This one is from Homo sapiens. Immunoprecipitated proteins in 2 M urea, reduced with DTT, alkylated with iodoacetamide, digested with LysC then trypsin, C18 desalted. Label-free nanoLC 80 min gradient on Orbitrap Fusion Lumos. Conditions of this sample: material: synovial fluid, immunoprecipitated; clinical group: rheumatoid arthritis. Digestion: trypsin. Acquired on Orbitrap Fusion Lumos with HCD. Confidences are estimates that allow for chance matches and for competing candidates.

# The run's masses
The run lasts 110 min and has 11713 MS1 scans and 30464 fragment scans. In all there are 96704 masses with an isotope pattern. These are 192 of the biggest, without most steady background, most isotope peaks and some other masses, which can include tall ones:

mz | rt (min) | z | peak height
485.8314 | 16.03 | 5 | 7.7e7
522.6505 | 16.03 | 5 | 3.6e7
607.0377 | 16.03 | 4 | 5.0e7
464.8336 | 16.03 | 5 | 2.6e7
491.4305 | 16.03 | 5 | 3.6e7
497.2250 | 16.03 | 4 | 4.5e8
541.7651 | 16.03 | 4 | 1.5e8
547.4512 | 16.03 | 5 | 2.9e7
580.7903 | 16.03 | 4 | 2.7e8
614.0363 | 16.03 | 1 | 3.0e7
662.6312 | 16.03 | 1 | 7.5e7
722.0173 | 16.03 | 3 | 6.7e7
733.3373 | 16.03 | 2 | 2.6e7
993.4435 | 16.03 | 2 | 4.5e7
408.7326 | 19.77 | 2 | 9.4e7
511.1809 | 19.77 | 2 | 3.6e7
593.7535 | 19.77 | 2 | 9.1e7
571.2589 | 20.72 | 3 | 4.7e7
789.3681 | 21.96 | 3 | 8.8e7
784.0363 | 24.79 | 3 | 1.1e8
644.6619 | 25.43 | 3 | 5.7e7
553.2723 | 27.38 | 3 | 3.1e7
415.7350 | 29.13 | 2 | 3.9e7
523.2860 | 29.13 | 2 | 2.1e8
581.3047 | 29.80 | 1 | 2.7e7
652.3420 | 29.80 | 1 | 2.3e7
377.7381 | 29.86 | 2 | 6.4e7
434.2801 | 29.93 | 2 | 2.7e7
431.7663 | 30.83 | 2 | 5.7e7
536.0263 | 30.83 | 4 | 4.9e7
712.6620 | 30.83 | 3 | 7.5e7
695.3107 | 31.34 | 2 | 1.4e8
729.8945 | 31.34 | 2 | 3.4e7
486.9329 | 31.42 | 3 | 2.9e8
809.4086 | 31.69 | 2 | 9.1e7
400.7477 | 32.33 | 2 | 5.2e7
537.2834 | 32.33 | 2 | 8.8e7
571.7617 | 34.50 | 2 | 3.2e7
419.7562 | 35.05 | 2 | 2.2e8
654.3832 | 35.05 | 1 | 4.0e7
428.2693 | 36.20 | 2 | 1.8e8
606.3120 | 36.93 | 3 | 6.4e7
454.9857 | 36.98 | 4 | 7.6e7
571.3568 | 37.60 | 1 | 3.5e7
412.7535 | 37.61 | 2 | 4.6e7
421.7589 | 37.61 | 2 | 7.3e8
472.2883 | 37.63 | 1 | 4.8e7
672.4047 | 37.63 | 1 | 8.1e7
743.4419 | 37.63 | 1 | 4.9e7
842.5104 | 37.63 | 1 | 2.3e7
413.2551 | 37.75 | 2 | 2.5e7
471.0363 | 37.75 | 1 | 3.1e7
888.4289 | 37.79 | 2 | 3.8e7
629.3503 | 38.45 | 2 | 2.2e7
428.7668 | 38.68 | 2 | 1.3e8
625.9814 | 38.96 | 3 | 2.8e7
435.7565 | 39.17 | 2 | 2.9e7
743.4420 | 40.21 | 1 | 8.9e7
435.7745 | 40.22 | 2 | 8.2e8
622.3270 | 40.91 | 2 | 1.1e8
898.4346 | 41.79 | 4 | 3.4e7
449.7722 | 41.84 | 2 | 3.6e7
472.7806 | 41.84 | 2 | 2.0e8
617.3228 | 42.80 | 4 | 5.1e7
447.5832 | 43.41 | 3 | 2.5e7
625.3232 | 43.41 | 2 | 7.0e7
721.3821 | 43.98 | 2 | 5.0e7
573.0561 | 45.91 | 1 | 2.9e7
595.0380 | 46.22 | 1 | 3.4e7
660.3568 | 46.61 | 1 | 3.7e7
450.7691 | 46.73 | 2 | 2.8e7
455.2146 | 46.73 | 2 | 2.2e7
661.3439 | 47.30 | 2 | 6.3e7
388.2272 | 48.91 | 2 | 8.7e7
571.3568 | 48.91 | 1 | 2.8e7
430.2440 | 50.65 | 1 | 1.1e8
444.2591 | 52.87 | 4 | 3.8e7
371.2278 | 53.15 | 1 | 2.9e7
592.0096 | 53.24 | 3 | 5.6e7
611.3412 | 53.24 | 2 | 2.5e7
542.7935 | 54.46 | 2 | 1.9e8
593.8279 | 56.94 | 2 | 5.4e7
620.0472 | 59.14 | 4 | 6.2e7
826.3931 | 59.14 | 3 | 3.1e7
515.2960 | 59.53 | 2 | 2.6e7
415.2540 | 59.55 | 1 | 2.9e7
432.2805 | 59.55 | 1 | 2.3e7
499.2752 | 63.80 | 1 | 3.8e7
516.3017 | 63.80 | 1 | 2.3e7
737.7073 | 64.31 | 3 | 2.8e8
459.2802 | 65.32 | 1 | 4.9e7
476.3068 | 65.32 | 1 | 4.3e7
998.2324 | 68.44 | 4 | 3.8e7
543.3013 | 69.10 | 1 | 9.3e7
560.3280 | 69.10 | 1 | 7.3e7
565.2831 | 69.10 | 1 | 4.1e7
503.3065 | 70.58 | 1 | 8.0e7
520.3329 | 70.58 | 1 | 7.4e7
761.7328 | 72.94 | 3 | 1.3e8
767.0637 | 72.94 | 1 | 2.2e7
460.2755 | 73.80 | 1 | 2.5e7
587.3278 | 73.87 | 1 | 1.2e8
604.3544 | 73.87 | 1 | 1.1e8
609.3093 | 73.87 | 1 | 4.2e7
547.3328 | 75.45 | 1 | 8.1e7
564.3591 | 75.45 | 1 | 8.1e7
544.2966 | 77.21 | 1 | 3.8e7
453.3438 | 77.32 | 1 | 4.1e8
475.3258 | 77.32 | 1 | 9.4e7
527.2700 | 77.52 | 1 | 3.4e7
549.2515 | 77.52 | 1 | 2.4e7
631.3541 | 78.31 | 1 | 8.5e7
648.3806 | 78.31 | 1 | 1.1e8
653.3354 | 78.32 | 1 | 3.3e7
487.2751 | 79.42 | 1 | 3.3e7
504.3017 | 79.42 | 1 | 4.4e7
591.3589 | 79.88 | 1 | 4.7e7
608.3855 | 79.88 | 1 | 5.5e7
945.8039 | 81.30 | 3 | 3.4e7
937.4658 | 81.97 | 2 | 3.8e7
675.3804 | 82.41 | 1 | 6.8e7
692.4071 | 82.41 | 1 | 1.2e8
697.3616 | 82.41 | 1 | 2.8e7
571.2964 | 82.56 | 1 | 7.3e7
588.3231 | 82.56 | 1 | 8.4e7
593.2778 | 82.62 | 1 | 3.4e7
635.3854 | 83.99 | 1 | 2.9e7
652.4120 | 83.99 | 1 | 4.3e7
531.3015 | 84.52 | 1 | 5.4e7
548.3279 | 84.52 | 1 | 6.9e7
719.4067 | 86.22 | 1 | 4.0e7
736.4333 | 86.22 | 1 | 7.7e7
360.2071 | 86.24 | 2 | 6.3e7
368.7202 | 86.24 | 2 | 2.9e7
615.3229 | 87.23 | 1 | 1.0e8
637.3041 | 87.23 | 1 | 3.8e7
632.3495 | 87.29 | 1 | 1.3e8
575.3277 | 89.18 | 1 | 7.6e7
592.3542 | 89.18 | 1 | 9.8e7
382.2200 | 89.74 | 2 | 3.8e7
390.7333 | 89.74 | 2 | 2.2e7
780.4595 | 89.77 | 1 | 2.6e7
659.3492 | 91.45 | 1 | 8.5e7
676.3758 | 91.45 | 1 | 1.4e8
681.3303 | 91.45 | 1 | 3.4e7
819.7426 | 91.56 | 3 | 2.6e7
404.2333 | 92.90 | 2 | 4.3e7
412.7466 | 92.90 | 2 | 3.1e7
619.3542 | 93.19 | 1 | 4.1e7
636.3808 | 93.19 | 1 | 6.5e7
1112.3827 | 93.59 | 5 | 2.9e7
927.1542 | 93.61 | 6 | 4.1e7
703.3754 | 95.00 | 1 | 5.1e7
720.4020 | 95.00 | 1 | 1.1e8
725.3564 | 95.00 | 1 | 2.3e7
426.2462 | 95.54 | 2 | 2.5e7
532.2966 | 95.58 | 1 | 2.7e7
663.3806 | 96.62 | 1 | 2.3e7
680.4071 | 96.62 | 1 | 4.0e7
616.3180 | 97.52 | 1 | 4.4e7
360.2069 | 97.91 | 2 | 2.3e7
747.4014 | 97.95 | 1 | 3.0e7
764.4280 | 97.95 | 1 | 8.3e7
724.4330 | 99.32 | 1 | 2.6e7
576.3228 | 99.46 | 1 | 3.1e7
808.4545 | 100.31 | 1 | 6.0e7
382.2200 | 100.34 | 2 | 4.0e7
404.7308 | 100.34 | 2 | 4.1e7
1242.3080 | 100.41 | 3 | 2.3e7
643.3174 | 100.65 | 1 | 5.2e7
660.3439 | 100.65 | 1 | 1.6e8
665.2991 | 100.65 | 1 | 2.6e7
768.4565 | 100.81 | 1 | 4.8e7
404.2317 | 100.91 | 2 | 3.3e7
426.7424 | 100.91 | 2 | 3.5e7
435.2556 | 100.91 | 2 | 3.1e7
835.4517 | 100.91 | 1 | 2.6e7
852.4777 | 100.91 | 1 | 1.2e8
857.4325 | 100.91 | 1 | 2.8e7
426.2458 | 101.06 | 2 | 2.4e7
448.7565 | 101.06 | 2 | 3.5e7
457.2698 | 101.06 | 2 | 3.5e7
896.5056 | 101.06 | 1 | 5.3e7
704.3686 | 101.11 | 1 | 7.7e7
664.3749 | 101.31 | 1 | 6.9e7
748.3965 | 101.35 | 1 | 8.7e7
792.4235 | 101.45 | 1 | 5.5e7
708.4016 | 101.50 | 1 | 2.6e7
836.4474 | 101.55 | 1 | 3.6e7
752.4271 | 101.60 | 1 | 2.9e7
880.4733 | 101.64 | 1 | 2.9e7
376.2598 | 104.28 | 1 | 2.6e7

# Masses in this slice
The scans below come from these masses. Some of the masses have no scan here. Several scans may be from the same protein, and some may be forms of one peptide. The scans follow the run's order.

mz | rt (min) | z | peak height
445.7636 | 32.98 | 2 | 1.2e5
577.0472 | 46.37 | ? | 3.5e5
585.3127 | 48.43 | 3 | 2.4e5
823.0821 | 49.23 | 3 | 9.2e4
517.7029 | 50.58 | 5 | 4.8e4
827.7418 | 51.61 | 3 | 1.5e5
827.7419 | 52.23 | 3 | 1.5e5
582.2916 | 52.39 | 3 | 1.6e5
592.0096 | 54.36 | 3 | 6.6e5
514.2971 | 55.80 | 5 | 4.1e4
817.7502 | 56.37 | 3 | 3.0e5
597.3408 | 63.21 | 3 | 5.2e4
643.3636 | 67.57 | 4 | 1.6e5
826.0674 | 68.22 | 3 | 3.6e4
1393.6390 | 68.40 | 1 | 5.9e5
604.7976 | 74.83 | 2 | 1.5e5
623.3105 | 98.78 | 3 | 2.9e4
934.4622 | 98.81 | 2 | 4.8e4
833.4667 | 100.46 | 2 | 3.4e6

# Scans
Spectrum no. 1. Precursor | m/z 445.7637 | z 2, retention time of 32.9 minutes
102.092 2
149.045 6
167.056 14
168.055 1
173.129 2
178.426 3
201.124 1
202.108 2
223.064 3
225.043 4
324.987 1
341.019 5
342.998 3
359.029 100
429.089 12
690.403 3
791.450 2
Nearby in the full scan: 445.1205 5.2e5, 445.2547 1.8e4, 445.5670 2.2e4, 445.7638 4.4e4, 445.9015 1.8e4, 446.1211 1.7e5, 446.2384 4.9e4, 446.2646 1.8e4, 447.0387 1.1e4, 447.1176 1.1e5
Peptide matches:
1. VTS(fo)TLTIK	doubtful, 15%
2. VTSTLT(fo)IK	doubtful, 5%
3. VTST(fo)LTIK	doubtful, 5%
4. VTSTLTIK(fo)	doubtful, 5%
From: Immunoglobulin heavy constant mu (IGHM, P01871) (or a close relative), if the peptide is right
Explained peaks, taking the likeliest candidate: {"y6": 690.403, "y7": 791.450, "b2": 201.124, "a2": 173.129}

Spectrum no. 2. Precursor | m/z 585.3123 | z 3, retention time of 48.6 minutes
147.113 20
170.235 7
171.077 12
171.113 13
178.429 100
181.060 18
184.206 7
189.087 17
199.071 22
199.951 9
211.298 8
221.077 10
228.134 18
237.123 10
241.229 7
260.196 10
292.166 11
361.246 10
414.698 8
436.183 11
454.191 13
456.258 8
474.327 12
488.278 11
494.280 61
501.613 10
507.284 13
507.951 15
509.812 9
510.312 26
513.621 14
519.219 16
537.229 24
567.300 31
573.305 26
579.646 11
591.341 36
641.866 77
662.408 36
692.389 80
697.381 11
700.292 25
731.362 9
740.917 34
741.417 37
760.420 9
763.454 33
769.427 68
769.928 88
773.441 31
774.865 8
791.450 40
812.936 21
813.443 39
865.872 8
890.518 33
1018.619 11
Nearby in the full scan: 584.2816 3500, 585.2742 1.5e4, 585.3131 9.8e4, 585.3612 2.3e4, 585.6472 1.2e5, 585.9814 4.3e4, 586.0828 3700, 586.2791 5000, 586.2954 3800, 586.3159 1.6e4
Peptide matches:
1. ESGPTTYKVT(fo)STLTIK	fairly confident, 85%
From: Immunoglobulin heavy constant mu (IGHM, P01871) (or a close relative)
Explained peaks: {"y1": 147.113, "y2": 260.196, "y3": 361.246, "y4": 474.327, "y6": 662.408, "y7": 791.450, "y8": 890.518, "y9": 1018.619, "y9^2": 509.812, "y10^2": 591.341, "y11^2": 641.866, "y12^2": 692.389, "y13^2": 740.917, "y13^3": 494.280, "y14^2": 769.427, "y15^2": 812.936, "y7-H2O": 773.441, "y14-H2O^2": 760.420, "b2-H2O": 199.071, "b5-H2O": 454.191, "a2": 189.087, "YK internal": 292.166, "y13^2 13C": 741.417, "y14^2 13C": 769.928, "y15^2 13C": 813.443}

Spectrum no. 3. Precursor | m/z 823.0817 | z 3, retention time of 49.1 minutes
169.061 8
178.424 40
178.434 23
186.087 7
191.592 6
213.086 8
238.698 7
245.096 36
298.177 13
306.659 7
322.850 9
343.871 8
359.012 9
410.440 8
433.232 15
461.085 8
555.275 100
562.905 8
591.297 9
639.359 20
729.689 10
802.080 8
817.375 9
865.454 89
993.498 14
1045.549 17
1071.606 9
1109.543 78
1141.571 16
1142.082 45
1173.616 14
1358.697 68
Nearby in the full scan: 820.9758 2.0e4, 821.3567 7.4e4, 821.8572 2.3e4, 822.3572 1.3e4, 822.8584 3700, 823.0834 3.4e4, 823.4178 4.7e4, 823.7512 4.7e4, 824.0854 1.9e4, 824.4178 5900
Peptide matches:
1. GQPLSPEKYVTSAPM(ox)PEPQAPGR(me)	doubtful, 35%
From: Immunoglobulin heavy constant mu (IGHM, P01871), if the peptide is right
Explained peaks: {"y6": 639.359, "y8": 865.454, "y8^2": 433.232, "y10": 1109.543, "y10^2": 555.275, "y21^2": 1141.571, "b2": 186.087, "b13": 1358.697, "y10-CH4SO": 1045.549, "b2-NH3": 169.061, "PM(ox) internal": 245.096, "PLS internal": 298.177}

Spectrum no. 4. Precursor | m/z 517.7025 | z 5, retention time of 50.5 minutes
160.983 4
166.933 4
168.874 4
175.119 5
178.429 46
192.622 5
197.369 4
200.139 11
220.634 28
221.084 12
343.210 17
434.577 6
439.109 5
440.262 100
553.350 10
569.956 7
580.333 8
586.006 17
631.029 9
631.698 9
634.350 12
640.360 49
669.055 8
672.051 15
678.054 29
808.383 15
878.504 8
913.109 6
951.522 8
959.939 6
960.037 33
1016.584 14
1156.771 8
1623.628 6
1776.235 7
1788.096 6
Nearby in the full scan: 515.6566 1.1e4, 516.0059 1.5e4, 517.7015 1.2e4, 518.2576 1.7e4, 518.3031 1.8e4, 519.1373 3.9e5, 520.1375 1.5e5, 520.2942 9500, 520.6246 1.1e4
Peptide matches:
1. QTISRPKGVALHRPDVYLLPPAR	fairly confident, 90%
From: Immunoglobulin heavy constant mu (IGHM, P01871) (or a close relative)
Explained peaks: {"y1": 175.119, "y3": 343.210, "y4": 440.262, "y4^2": 220.634, "y5": 553.350, "b16^2": 878.504, "b16^3": 586.006, "b17^2": 960.037, "b17^3": 640.360, "b18^2": 1016.584, "b18^3": 678.054, "b17-NH3^2": 951.522}

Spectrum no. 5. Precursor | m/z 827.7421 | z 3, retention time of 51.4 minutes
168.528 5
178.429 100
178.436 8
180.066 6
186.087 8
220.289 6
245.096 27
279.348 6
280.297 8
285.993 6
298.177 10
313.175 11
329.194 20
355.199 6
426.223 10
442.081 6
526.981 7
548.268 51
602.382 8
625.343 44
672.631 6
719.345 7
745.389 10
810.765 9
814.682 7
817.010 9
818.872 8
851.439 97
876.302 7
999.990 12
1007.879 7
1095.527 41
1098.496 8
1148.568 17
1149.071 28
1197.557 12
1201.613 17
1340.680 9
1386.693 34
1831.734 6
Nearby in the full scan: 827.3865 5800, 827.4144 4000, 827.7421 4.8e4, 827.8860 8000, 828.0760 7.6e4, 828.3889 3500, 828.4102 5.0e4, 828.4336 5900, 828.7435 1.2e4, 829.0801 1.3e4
Peptide matches:
1. GQPLSPEKYVTS(fo)APM(ox)PEPQAPGR	doubtful, 25%
2. GQPLSPEKYVT(fo)SAPM(ox)PEPQAPGR	doubtful, 10%
From: Immunoglobulin heavy constant mu (IGHM, P01871), if the peptide is right
Explained peaks, taking the likeliest candidate: {"y3": 329.194, "y6": 625.343, "y6^2": 313.175, "y8": 851.439, "y8^2": 426.223, "y10": 1095.527, "y10^2": 548.268, "y18^2": 999.990, "y21^2": 1148.568, "b2": 186.087, "b13": 1386.693, "PM(ox) internal": 245.096, "PLS internal": 298.177, "PEK internal": 355.199, "y21^2 13C": 1149.071}

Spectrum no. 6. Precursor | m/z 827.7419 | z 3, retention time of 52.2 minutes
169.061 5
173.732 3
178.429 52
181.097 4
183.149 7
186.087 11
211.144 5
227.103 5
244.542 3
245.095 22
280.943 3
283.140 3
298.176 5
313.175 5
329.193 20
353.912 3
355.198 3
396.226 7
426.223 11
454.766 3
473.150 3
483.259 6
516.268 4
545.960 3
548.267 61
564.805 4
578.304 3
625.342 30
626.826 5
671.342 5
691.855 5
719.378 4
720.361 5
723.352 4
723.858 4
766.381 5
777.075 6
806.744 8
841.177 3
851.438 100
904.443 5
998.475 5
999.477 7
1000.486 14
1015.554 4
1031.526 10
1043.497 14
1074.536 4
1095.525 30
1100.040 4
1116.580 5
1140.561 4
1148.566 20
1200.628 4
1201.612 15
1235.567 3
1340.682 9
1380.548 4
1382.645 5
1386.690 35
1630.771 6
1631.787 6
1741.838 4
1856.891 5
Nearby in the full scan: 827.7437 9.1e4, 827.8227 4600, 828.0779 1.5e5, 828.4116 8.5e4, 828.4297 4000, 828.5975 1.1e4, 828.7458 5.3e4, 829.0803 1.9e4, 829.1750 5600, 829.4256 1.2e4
Peptide matches:
1. GQPLSPEKYVTS(fo)APM(ox)PEPQAPGR	fairly confident, 85%
From: Immunoglobulin heavy constant mu (IGHM, P01871)
Explained peaks: {"y3": 329.193, "y6": 625.342, "y6^2": 313.175, "y8": 851.438, "y8^2": 426.223, "y9": 998.475, "y10": 1095.525, "y10^2": 548.267, "y13": 1382.645, "y19^2": 1043.497, "y20^2": 1100.040, "y21^2": 1148.566, "b2": 186.087, "b3": 283.140, "b4": 396.226, "b5": 483.259, "b11": 1200.628, "b13": 1386.690, "b15": 1630.771, "b17": 1856.891, "y10-CH4SO": 1031.526, "y10-CH4SO^2": 516.268, "b2-NH3": 169.061, "PL-CO internal": 183.149, "PL internal": 211.144, "PE internal": 227.103, "PM(ox) internal": 245.095, "PLS internal": 298.176, "PEK internal": 355.198, "b15 13C": 1631.787}

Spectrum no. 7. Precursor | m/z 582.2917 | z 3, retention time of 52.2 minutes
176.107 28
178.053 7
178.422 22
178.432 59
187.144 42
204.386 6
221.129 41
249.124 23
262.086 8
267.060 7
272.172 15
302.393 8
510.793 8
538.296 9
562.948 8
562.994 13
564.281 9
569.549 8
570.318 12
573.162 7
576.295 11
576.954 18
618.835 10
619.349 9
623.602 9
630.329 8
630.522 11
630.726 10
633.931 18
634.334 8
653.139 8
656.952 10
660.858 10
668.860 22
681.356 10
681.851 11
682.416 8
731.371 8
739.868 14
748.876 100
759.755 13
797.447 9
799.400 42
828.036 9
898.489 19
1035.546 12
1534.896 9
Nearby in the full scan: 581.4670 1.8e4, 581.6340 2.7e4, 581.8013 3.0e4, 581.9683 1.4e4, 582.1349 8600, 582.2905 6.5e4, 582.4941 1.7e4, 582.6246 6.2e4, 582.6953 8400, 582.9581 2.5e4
Peptide matches:
1. FTC(cam)TVTHTDLPS(fo)PLK	leaning, 80%
From: Immunoglobulin heavy constant mu (IGHM, P01871) (or a close relative), if the peptide is right
Explained peaks: {"y6": 682.416, "y7": 797.447, "y8": 898.489, "y9": 1035.546, "y12^2": 668.860, "y13^2": 748.876, "y14^2": 799.400, "b2": 249.124, "y13-H2O^2": 739.868, "a2": 221.129}

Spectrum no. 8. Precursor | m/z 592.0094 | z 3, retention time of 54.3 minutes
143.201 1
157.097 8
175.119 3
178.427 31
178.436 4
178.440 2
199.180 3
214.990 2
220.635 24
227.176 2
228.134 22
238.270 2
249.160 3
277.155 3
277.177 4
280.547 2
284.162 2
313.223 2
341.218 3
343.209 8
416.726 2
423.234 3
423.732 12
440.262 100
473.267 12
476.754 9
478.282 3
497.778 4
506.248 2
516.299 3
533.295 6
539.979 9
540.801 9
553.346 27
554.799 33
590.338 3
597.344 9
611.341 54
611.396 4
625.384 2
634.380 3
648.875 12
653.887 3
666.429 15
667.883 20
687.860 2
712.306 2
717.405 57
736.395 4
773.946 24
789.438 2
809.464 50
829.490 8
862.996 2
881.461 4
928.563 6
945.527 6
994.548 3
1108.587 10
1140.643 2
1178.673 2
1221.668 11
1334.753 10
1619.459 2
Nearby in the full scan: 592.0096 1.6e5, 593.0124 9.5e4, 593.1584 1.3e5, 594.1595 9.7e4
Against scan 4, this peptide measures about 810.47 Da lighter. Shared peaks include scan 4's y1, y3, y4, y4^2 and y5. Shifted by that mass, divided by the ion's charge: that scan's b16^2 to 473.267 (b9^2 here), b17^2 to 554.799 (b10^2 here), b18^2 to 611.341 (b11^2 here).
Peptide matches:
1. GVALHRPDVYLLPPAR	confident, 99%
From: Immunoglobulin heavy constant mu (IGHM, P01871) (or a close relative)
Explained peaks: {"y1": 175.119, "y3": 343.209, "y4": 440.262, "y4^2": 220.635, "y5": 553.346, "y5^2": 277.177, "y6": 666.429, "y7": 829.490, "y8": 928.563, "y10": 1140.643, "y11^2": 648.875, "y12^2": 717.405, "y13^2": 773.946, "y13^3": 516.299, "y14^2": 809.464, "y14^3": 539.979, "b2": 157.097, "b3": 228.134, "b4": 341.218, "b5": 478.282, "b6": 634.380, "b8^2": 423.732, "b9": 945.527, "b9^2": 473.267, "b10": 1108.587, "b10^2": 554.799, "b11": 1221.668, "b11^2": 611.341, "b12": 1334.753, "b12^2": 667.883, "y4-NH3": 423.234, "a4": 313.223, "LL-CO internal": 199.180, "LL internal": 227.176, "YL-CO internal": 249.160, "YL internal": 277.155, "HRPD internal": 506.248}

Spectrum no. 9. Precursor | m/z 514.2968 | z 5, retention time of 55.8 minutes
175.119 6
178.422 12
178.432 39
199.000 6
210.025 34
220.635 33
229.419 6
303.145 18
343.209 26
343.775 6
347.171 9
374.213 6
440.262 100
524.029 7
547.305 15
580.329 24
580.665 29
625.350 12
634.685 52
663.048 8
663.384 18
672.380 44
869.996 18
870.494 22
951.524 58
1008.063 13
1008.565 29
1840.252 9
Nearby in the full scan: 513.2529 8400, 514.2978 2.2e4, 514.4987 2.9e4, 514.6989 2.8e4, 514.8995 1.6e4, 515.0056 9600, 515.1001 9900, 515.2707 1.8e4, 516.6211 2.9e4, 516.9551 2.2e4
Relative to scan 4, this peptide measures about 17.03 Da lighter. The peaks in common include scan 4's y1, y3, y4 and y4^2. Shifted by that mass, divided by the ion's charge: that scan's b16^2 to 869.996, b16^3 to 580.329, b17^2 to 951.524, b17^3 to 634.685, b18^2 to 1008.063.
Peptide matches:
1. (pyro)-QTISRPKGVALHRPDVYLLPPAR	fairly confident, 90%
From: Immunoglobulin heavy constant mu (IGHM, P01871) (or a close relative)
Explained peaks: {"y1": 175.119, "y3": 343.209, "y4": 440.262, "y4^2": 220.635, "b15^3": 547.305, "b16^2": 869.996, "b16^3": 580.329, "b17^2": 951.524, "b17^3": 634.685, "b18^2": 1008.063, "b18^3": 672.380, "b16^3 13C": 580.665, "b16^2 13C": 870.494, "b18^2 13C": 1008.565}

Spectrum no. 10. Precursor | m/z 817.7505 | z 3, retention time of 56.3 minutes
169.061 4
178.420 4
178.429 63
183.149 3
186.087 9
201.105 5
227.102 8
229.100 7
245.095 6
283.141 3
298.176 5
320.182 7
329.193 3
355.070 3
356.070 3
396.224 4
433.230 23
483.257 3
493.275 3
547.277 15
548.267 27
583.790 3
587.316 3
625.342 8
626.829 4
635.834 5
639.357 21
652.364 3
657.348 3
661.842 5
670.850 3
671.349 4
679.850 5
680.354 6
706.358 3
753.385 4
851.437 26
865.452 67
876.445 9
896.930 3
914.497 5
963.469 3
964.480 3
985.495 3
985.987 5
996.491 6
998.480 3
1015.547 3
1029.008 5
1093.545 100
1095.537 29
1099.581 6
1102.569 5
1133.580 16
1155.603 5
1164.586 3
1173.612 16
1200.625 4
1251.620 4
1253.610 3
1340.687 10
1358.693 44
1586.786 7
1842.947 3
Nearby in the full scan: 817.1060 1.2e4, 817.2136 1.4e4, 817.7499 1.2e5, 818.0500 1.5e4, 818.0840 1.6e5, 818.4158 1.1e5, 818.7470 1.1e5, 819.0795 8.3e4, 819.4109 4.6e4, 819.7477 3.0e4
Peptide matches:
1. GQPLSPEKYVTSAPMPE(me)PQAPGR	tentative, 45%
2. GQPLSPEKYVTSAPMPEPQAPGR(me)	doubtful, 20%
From: Immunoglobulin heavy constant mu (IGHM, P01871), if the peptide is right
Explained peaks, taking the likeliest candidate: {"y3": 329.193, "y6": 625.342, "y8": 865.452, "y8^2": 433.230, "y9": 996.491, "y10": 1093.545, "y10^2": 547.277, "y11": 1164.586, "y12": 1251.620, "y21^2": 1133.580, "b2": 186.087, "b3": 283.141, "b4": 396.224, "b5": 483.257, "b10": 1099.581, "b11": 1200.625, "b13": 1358.693, "b13^2": 679.850, "b15": 1586.786, "b2-NH3": 169.061, "b13-H2O": 1340.687, "b13-H2O^2": 670.850, "PM-CO internal": 201.105, "PE internal": 227.102, "PM internal": 229.100, "PLS internal": 298.176, "PLSPEK internal": 652.364, "b13-H2O^2 13C": 671.349, "b13^2 13C": 680.354}

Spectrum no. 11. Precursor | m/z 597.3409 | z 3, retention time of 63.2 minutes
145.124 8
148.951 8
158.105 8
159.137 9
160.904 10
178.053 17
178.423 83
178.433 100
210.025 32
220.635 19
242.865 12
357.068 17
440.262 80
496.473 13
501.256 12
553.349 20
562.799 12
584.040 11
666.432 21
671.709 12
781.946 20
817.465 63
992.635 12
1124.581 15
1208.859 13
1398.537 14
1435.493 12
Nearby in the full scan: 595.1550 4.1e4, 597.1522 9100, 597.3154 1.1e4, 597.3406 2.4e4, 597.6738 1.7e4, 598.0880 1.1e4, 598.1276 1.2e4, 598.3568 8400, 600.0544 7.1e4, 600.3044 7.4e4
Peptide matches:
1. GVALH(ox)RPDVYLLPPAR	doubtful, 20%
2. GVALHRP(ox)DVYLLPPAR	doubtful, 15%
From: Immunoglobulin heavy constant mu (IGHM, P01871) (or a close relative), if the peptide is right
Explained peaks, taking the likeliest candidate: {"y4": 440.262, "y4^2": 220.635, "y5": 553.349, "y6": 666.432, "y13^2": 781.946, "y14^2": 817.465, "b10": 1124.581, "b10^2": 562.799}

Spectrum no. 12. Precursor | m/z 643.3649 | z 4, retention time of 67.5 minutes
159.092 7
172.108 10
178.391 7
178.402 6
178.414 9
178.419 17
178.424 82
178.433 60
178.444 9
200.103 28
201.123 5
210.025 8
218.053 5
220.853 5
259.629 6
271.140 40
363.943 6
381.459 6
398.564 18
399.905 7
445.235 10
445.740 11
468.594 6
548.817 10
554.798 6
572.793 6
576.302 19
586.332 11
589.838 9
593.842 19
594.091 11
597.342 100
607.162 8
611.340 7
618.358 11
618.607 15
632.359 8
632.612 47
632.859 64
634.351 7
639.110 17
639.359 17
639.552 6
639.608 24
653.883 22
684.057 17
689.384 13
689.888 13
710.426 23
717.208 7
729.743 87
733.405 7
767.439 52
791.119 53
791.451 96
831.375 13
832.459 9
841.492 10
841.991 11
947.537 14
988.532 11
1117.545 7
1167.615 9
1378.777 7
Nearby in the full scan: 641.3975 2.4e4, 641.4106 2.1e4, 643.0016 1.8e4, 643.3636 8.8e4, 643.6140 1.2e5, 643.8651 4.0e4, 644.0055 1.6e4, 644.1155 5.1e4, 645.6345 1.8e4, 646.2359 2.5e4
Peptide matches:
1. (carb)-GVALHRPDVYLLPPAREQLNLR	leaning, 80%
From: Immunoglobulin heavy constant mu (IGHM, P01871) (or a close relative), if the peptide is right
Explained peaks: {"y9^2": 548.817, "y10^2": 597.342, "y10^3": 398.564, "y11^2": 653.883, "y12^2": 710.426, "y14^2": 841.492, "y16^2": 947.537, "y17^3": 684.057, "y18^3": 729.743, "y19^3": 767.439, "y20^3": 791.119, "y21^4": 618.358, "b2": 200.103, "b3": 271.140, "b8^2": 445.235, "b9": 988.532, "b10^2": 576.302, "b12^2": 689.384, "a2": 172.108, "p-NH3^4": 639.110, "b8^2 13C": 445.740, "y21^4 13C": 618.607, "p-NH3^4 13C": 639.359, "p-NH3^4 13C2": 639.608, "b12^2 13C": 689.888, "y20^3 13C": 791.451, "y14^2 13C": 841.991}

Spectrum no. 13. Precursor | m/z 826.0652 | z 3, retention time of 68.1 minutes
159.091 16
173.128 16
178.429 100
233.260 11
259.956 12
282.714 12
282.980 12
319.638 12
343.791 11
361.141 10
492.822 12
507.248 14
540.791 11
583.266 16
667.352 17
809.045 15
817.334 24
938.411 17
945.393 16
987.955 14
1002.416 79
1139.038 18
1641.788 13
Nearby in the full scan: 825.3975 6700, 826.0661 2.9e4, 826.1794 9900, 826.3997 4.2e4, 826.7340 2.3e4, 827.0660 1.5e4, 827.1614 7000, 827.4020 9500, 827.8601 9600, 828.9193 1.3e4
Peptide matches:
1. VTSTLTIKESDWLGQSM(ox)FTC(cam)R	fairly confident, 90%
From: Immunoglobulin heavy constant mu (IGHM, P01871)
Explained peaks: {"y4": 583.266, "y6": 817.334, "y7": 945.393, "y8": 1002.416, "y16^2": 987.955, "y8-CH4SO": 938.411, "a2": 173.128, "imm. W": 159.091}

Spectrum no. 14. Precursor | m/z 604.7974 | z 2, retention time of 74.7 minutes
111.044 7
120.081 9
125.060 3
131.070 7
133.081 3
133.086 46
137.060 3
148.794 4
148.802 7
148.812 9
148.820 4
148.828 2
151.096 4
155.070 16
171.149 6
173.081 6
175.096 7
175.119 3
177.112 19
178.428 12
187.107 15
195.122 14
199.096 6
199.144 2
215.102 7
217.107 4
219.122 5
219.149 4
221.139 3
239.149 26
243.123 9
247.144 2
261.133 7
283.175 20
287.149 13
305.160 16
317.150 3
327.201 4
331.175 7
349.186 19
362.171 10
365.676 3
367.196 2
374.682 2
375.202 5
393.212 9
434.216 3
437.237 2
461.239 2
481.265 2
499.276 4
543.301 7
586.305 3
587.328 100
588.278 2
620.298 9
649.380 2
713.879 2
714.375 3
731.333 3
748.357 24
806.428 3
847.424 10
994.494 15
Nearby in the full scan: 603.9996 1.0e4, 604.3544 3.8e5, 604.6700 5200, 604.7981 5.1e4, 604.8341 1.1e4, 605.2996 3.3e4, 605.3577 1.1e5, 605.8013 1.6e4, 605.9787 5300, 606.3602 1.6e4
Peptide matches:
1. DVFVQWMQR	confident, 99%
From: Immunoglobulin heavy constant mu (IGHM, P01871) (or a close relative)
Explained peaks: {"y1": 175.119, "y3": 434.216, "y4": 620.298, "y5": 748.357, "y5^2": 374.682, "y6": 847.424, "y7": 994.494, "b2": 215.102, "b3": 362.171, "b4": 461.239, "y5-NH3": 731.333, "a2": 187.107, "imm. F": 120.081}

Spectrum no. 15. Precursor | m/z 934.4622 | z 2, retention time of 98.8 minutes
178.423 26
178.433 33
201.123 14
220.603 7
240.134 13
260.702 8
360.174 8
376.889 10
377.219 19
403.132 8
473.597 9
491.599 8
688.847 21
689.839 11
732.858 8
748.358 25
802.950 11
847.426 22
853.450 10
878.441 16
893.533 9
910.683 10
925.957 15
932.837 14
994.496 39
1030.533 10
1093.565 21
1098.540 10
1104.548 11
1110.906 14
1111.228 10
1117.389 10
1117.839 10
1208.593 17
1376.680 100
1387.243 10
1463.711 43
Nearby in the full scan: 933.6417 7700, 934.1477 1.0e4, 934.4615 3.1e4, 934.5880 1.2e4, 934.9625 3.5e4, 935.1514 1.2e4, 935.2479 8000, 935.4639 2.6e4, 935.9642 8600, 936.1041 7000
Against scan 14, this peptide measures about 659.33 Da heavier. Shared peaks include that scan's y5, y6 and y7. Moved by the same mass: scan 14's y3 to 1093.565 (y8 here).
Peptide matches:
1. VTGFSPADVFVQWMQR	confident, 99%
From: Immunoglobulin heavy constant mu (IGHM, P01871) (or a close relative)
Explained peaks: {"y5": 748.358, "y6": 847.426, "y7": 994.496, "y8": 1093.565, "y9": 1208.593, "y11": 1376.680, "y11^2": 688.847, "y12": 1463.711, "b2": 201.123, "b3-H2O": 240.134, "p-NH3^2": 925.957}

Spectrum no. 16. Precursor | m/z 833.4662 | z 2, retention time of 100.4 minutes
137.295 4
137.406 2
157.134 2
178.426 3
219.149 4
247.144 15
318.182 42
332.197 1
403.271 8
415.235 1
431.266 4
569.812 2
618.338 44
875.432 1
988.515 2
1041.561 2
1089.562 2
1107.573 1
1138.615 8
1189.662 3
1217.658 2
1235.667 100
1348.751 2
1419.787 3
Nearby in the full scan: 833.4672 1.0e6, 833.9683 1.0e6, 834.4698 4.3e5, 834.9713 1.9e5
Peptide matches:
1. VFAIPPSFAS(fo)IFLTK	doubtful, 15%
2. VFAIPPS(fo)FASIFLTK	doubtful, 15%
3. VFAIPPSFASIFLT(fo)K	doubtful, 10%
From: Immunoglobulin heavy constant mu (IGHM, P01871) (or a close relative), if the peptide is right
Explained peaks, taking the likeliest candidate: {"y9": 1041.561, "y10": 1138.615, "y10^2": 569.812, "y11": 1235.667, "y11^2": 618.338, "y12": 1348.751, "y13": 1419.787, "b2": 247.144, "b3": 318.182, "b4": 431.266, "y11-H2O": 1217.658, "a2": 219.149, "a4": 403.271, "FAI internal": 332.197}

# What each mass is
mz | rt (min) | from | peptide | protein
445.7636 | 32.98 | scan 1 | VTS(fo)TLTIK (only a guess) | IGHM (or a close relative), if the peptide is right
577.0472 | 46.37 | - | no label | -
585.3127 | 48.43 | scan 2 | ESGPTTYKVT(fo)STLTIK | IGHM (or a close relative)
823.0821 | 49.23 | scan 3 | GQPLSPEKYVTSAPM(ox)PEPQAPGR(me) (only a guess) | IGHM, if the peptide is right
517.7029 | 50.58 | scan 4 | QTISRPKGVALHRPDVYLLPPAR | IGHM (or a close relative)
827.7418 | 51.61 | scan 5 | GQPLSPEKYVTS(fo)APM(ox)PEPQAPGR (only a guess) | IGHM, if the peptide is right
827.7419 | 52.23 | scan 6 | GQPLSPEKYVTS(fo)APM(ox)PEPQAPGR | IGHM
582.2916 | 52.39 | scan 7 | FTC(cam)TVTHTDLPS(fo)PLK (uncertain) | IGHM (or a close relative), if the peptide is right
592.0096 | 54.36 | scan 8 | GVALHRPDVYLLPPAR | IGHM (or a close relative)
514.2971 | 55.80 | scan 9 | (pyro)-QTISRPKGVALHRPDVYLLPPAR | IGHM (or a close relative)
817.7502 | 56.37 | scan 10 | GQPLSPEKYVTSAPMPE(me)PQAPGR (only a guess) | IGHM, if the peptide is right
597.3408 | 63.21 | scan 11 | GVALH(ox)RPDVYLLPPAR (only a guess) | IGHM (or a close relative), if the peptide is right
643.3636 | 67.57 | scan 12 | (carb)-GVALHRPDVYLLPPAREQLNLR (uncertain) | IGHM (or a close relative), if the peptide is right
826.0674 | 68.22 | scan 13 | VTSTLTIKESDWLGQSM(ox)FTC(cam)R | IGHM
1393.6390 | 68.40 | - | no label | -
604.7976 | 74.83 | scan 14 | DVFVQWMQR | IGHM (or a close relative)
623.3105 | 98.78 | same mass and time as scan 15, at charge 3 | VTGFSPADVFVQWMQR | IGHM (or a close relative)
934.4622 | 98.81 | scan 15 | VTGFSPADVFVQWMQR | IGHM (or a close relative)
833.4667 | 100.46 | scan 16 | VFAIPPSFAS(fo)IFLTK (only a guess) | IGHM (or a close relative), if the peptide is right

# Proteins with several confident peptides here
- Scans 2, 4, 6, 8, 9, 13, 14 and 15: 7 peptides of Immunoglobulin heavy constant mu (IGHM, P01871). These scans cover residues 170-198, 316-338 and 353-391 of its 474 residues. 5 of the peptides could also come from a close relative. Scans 1, 3, 5, 7, 10, 11, 12 and 16 may belong here too.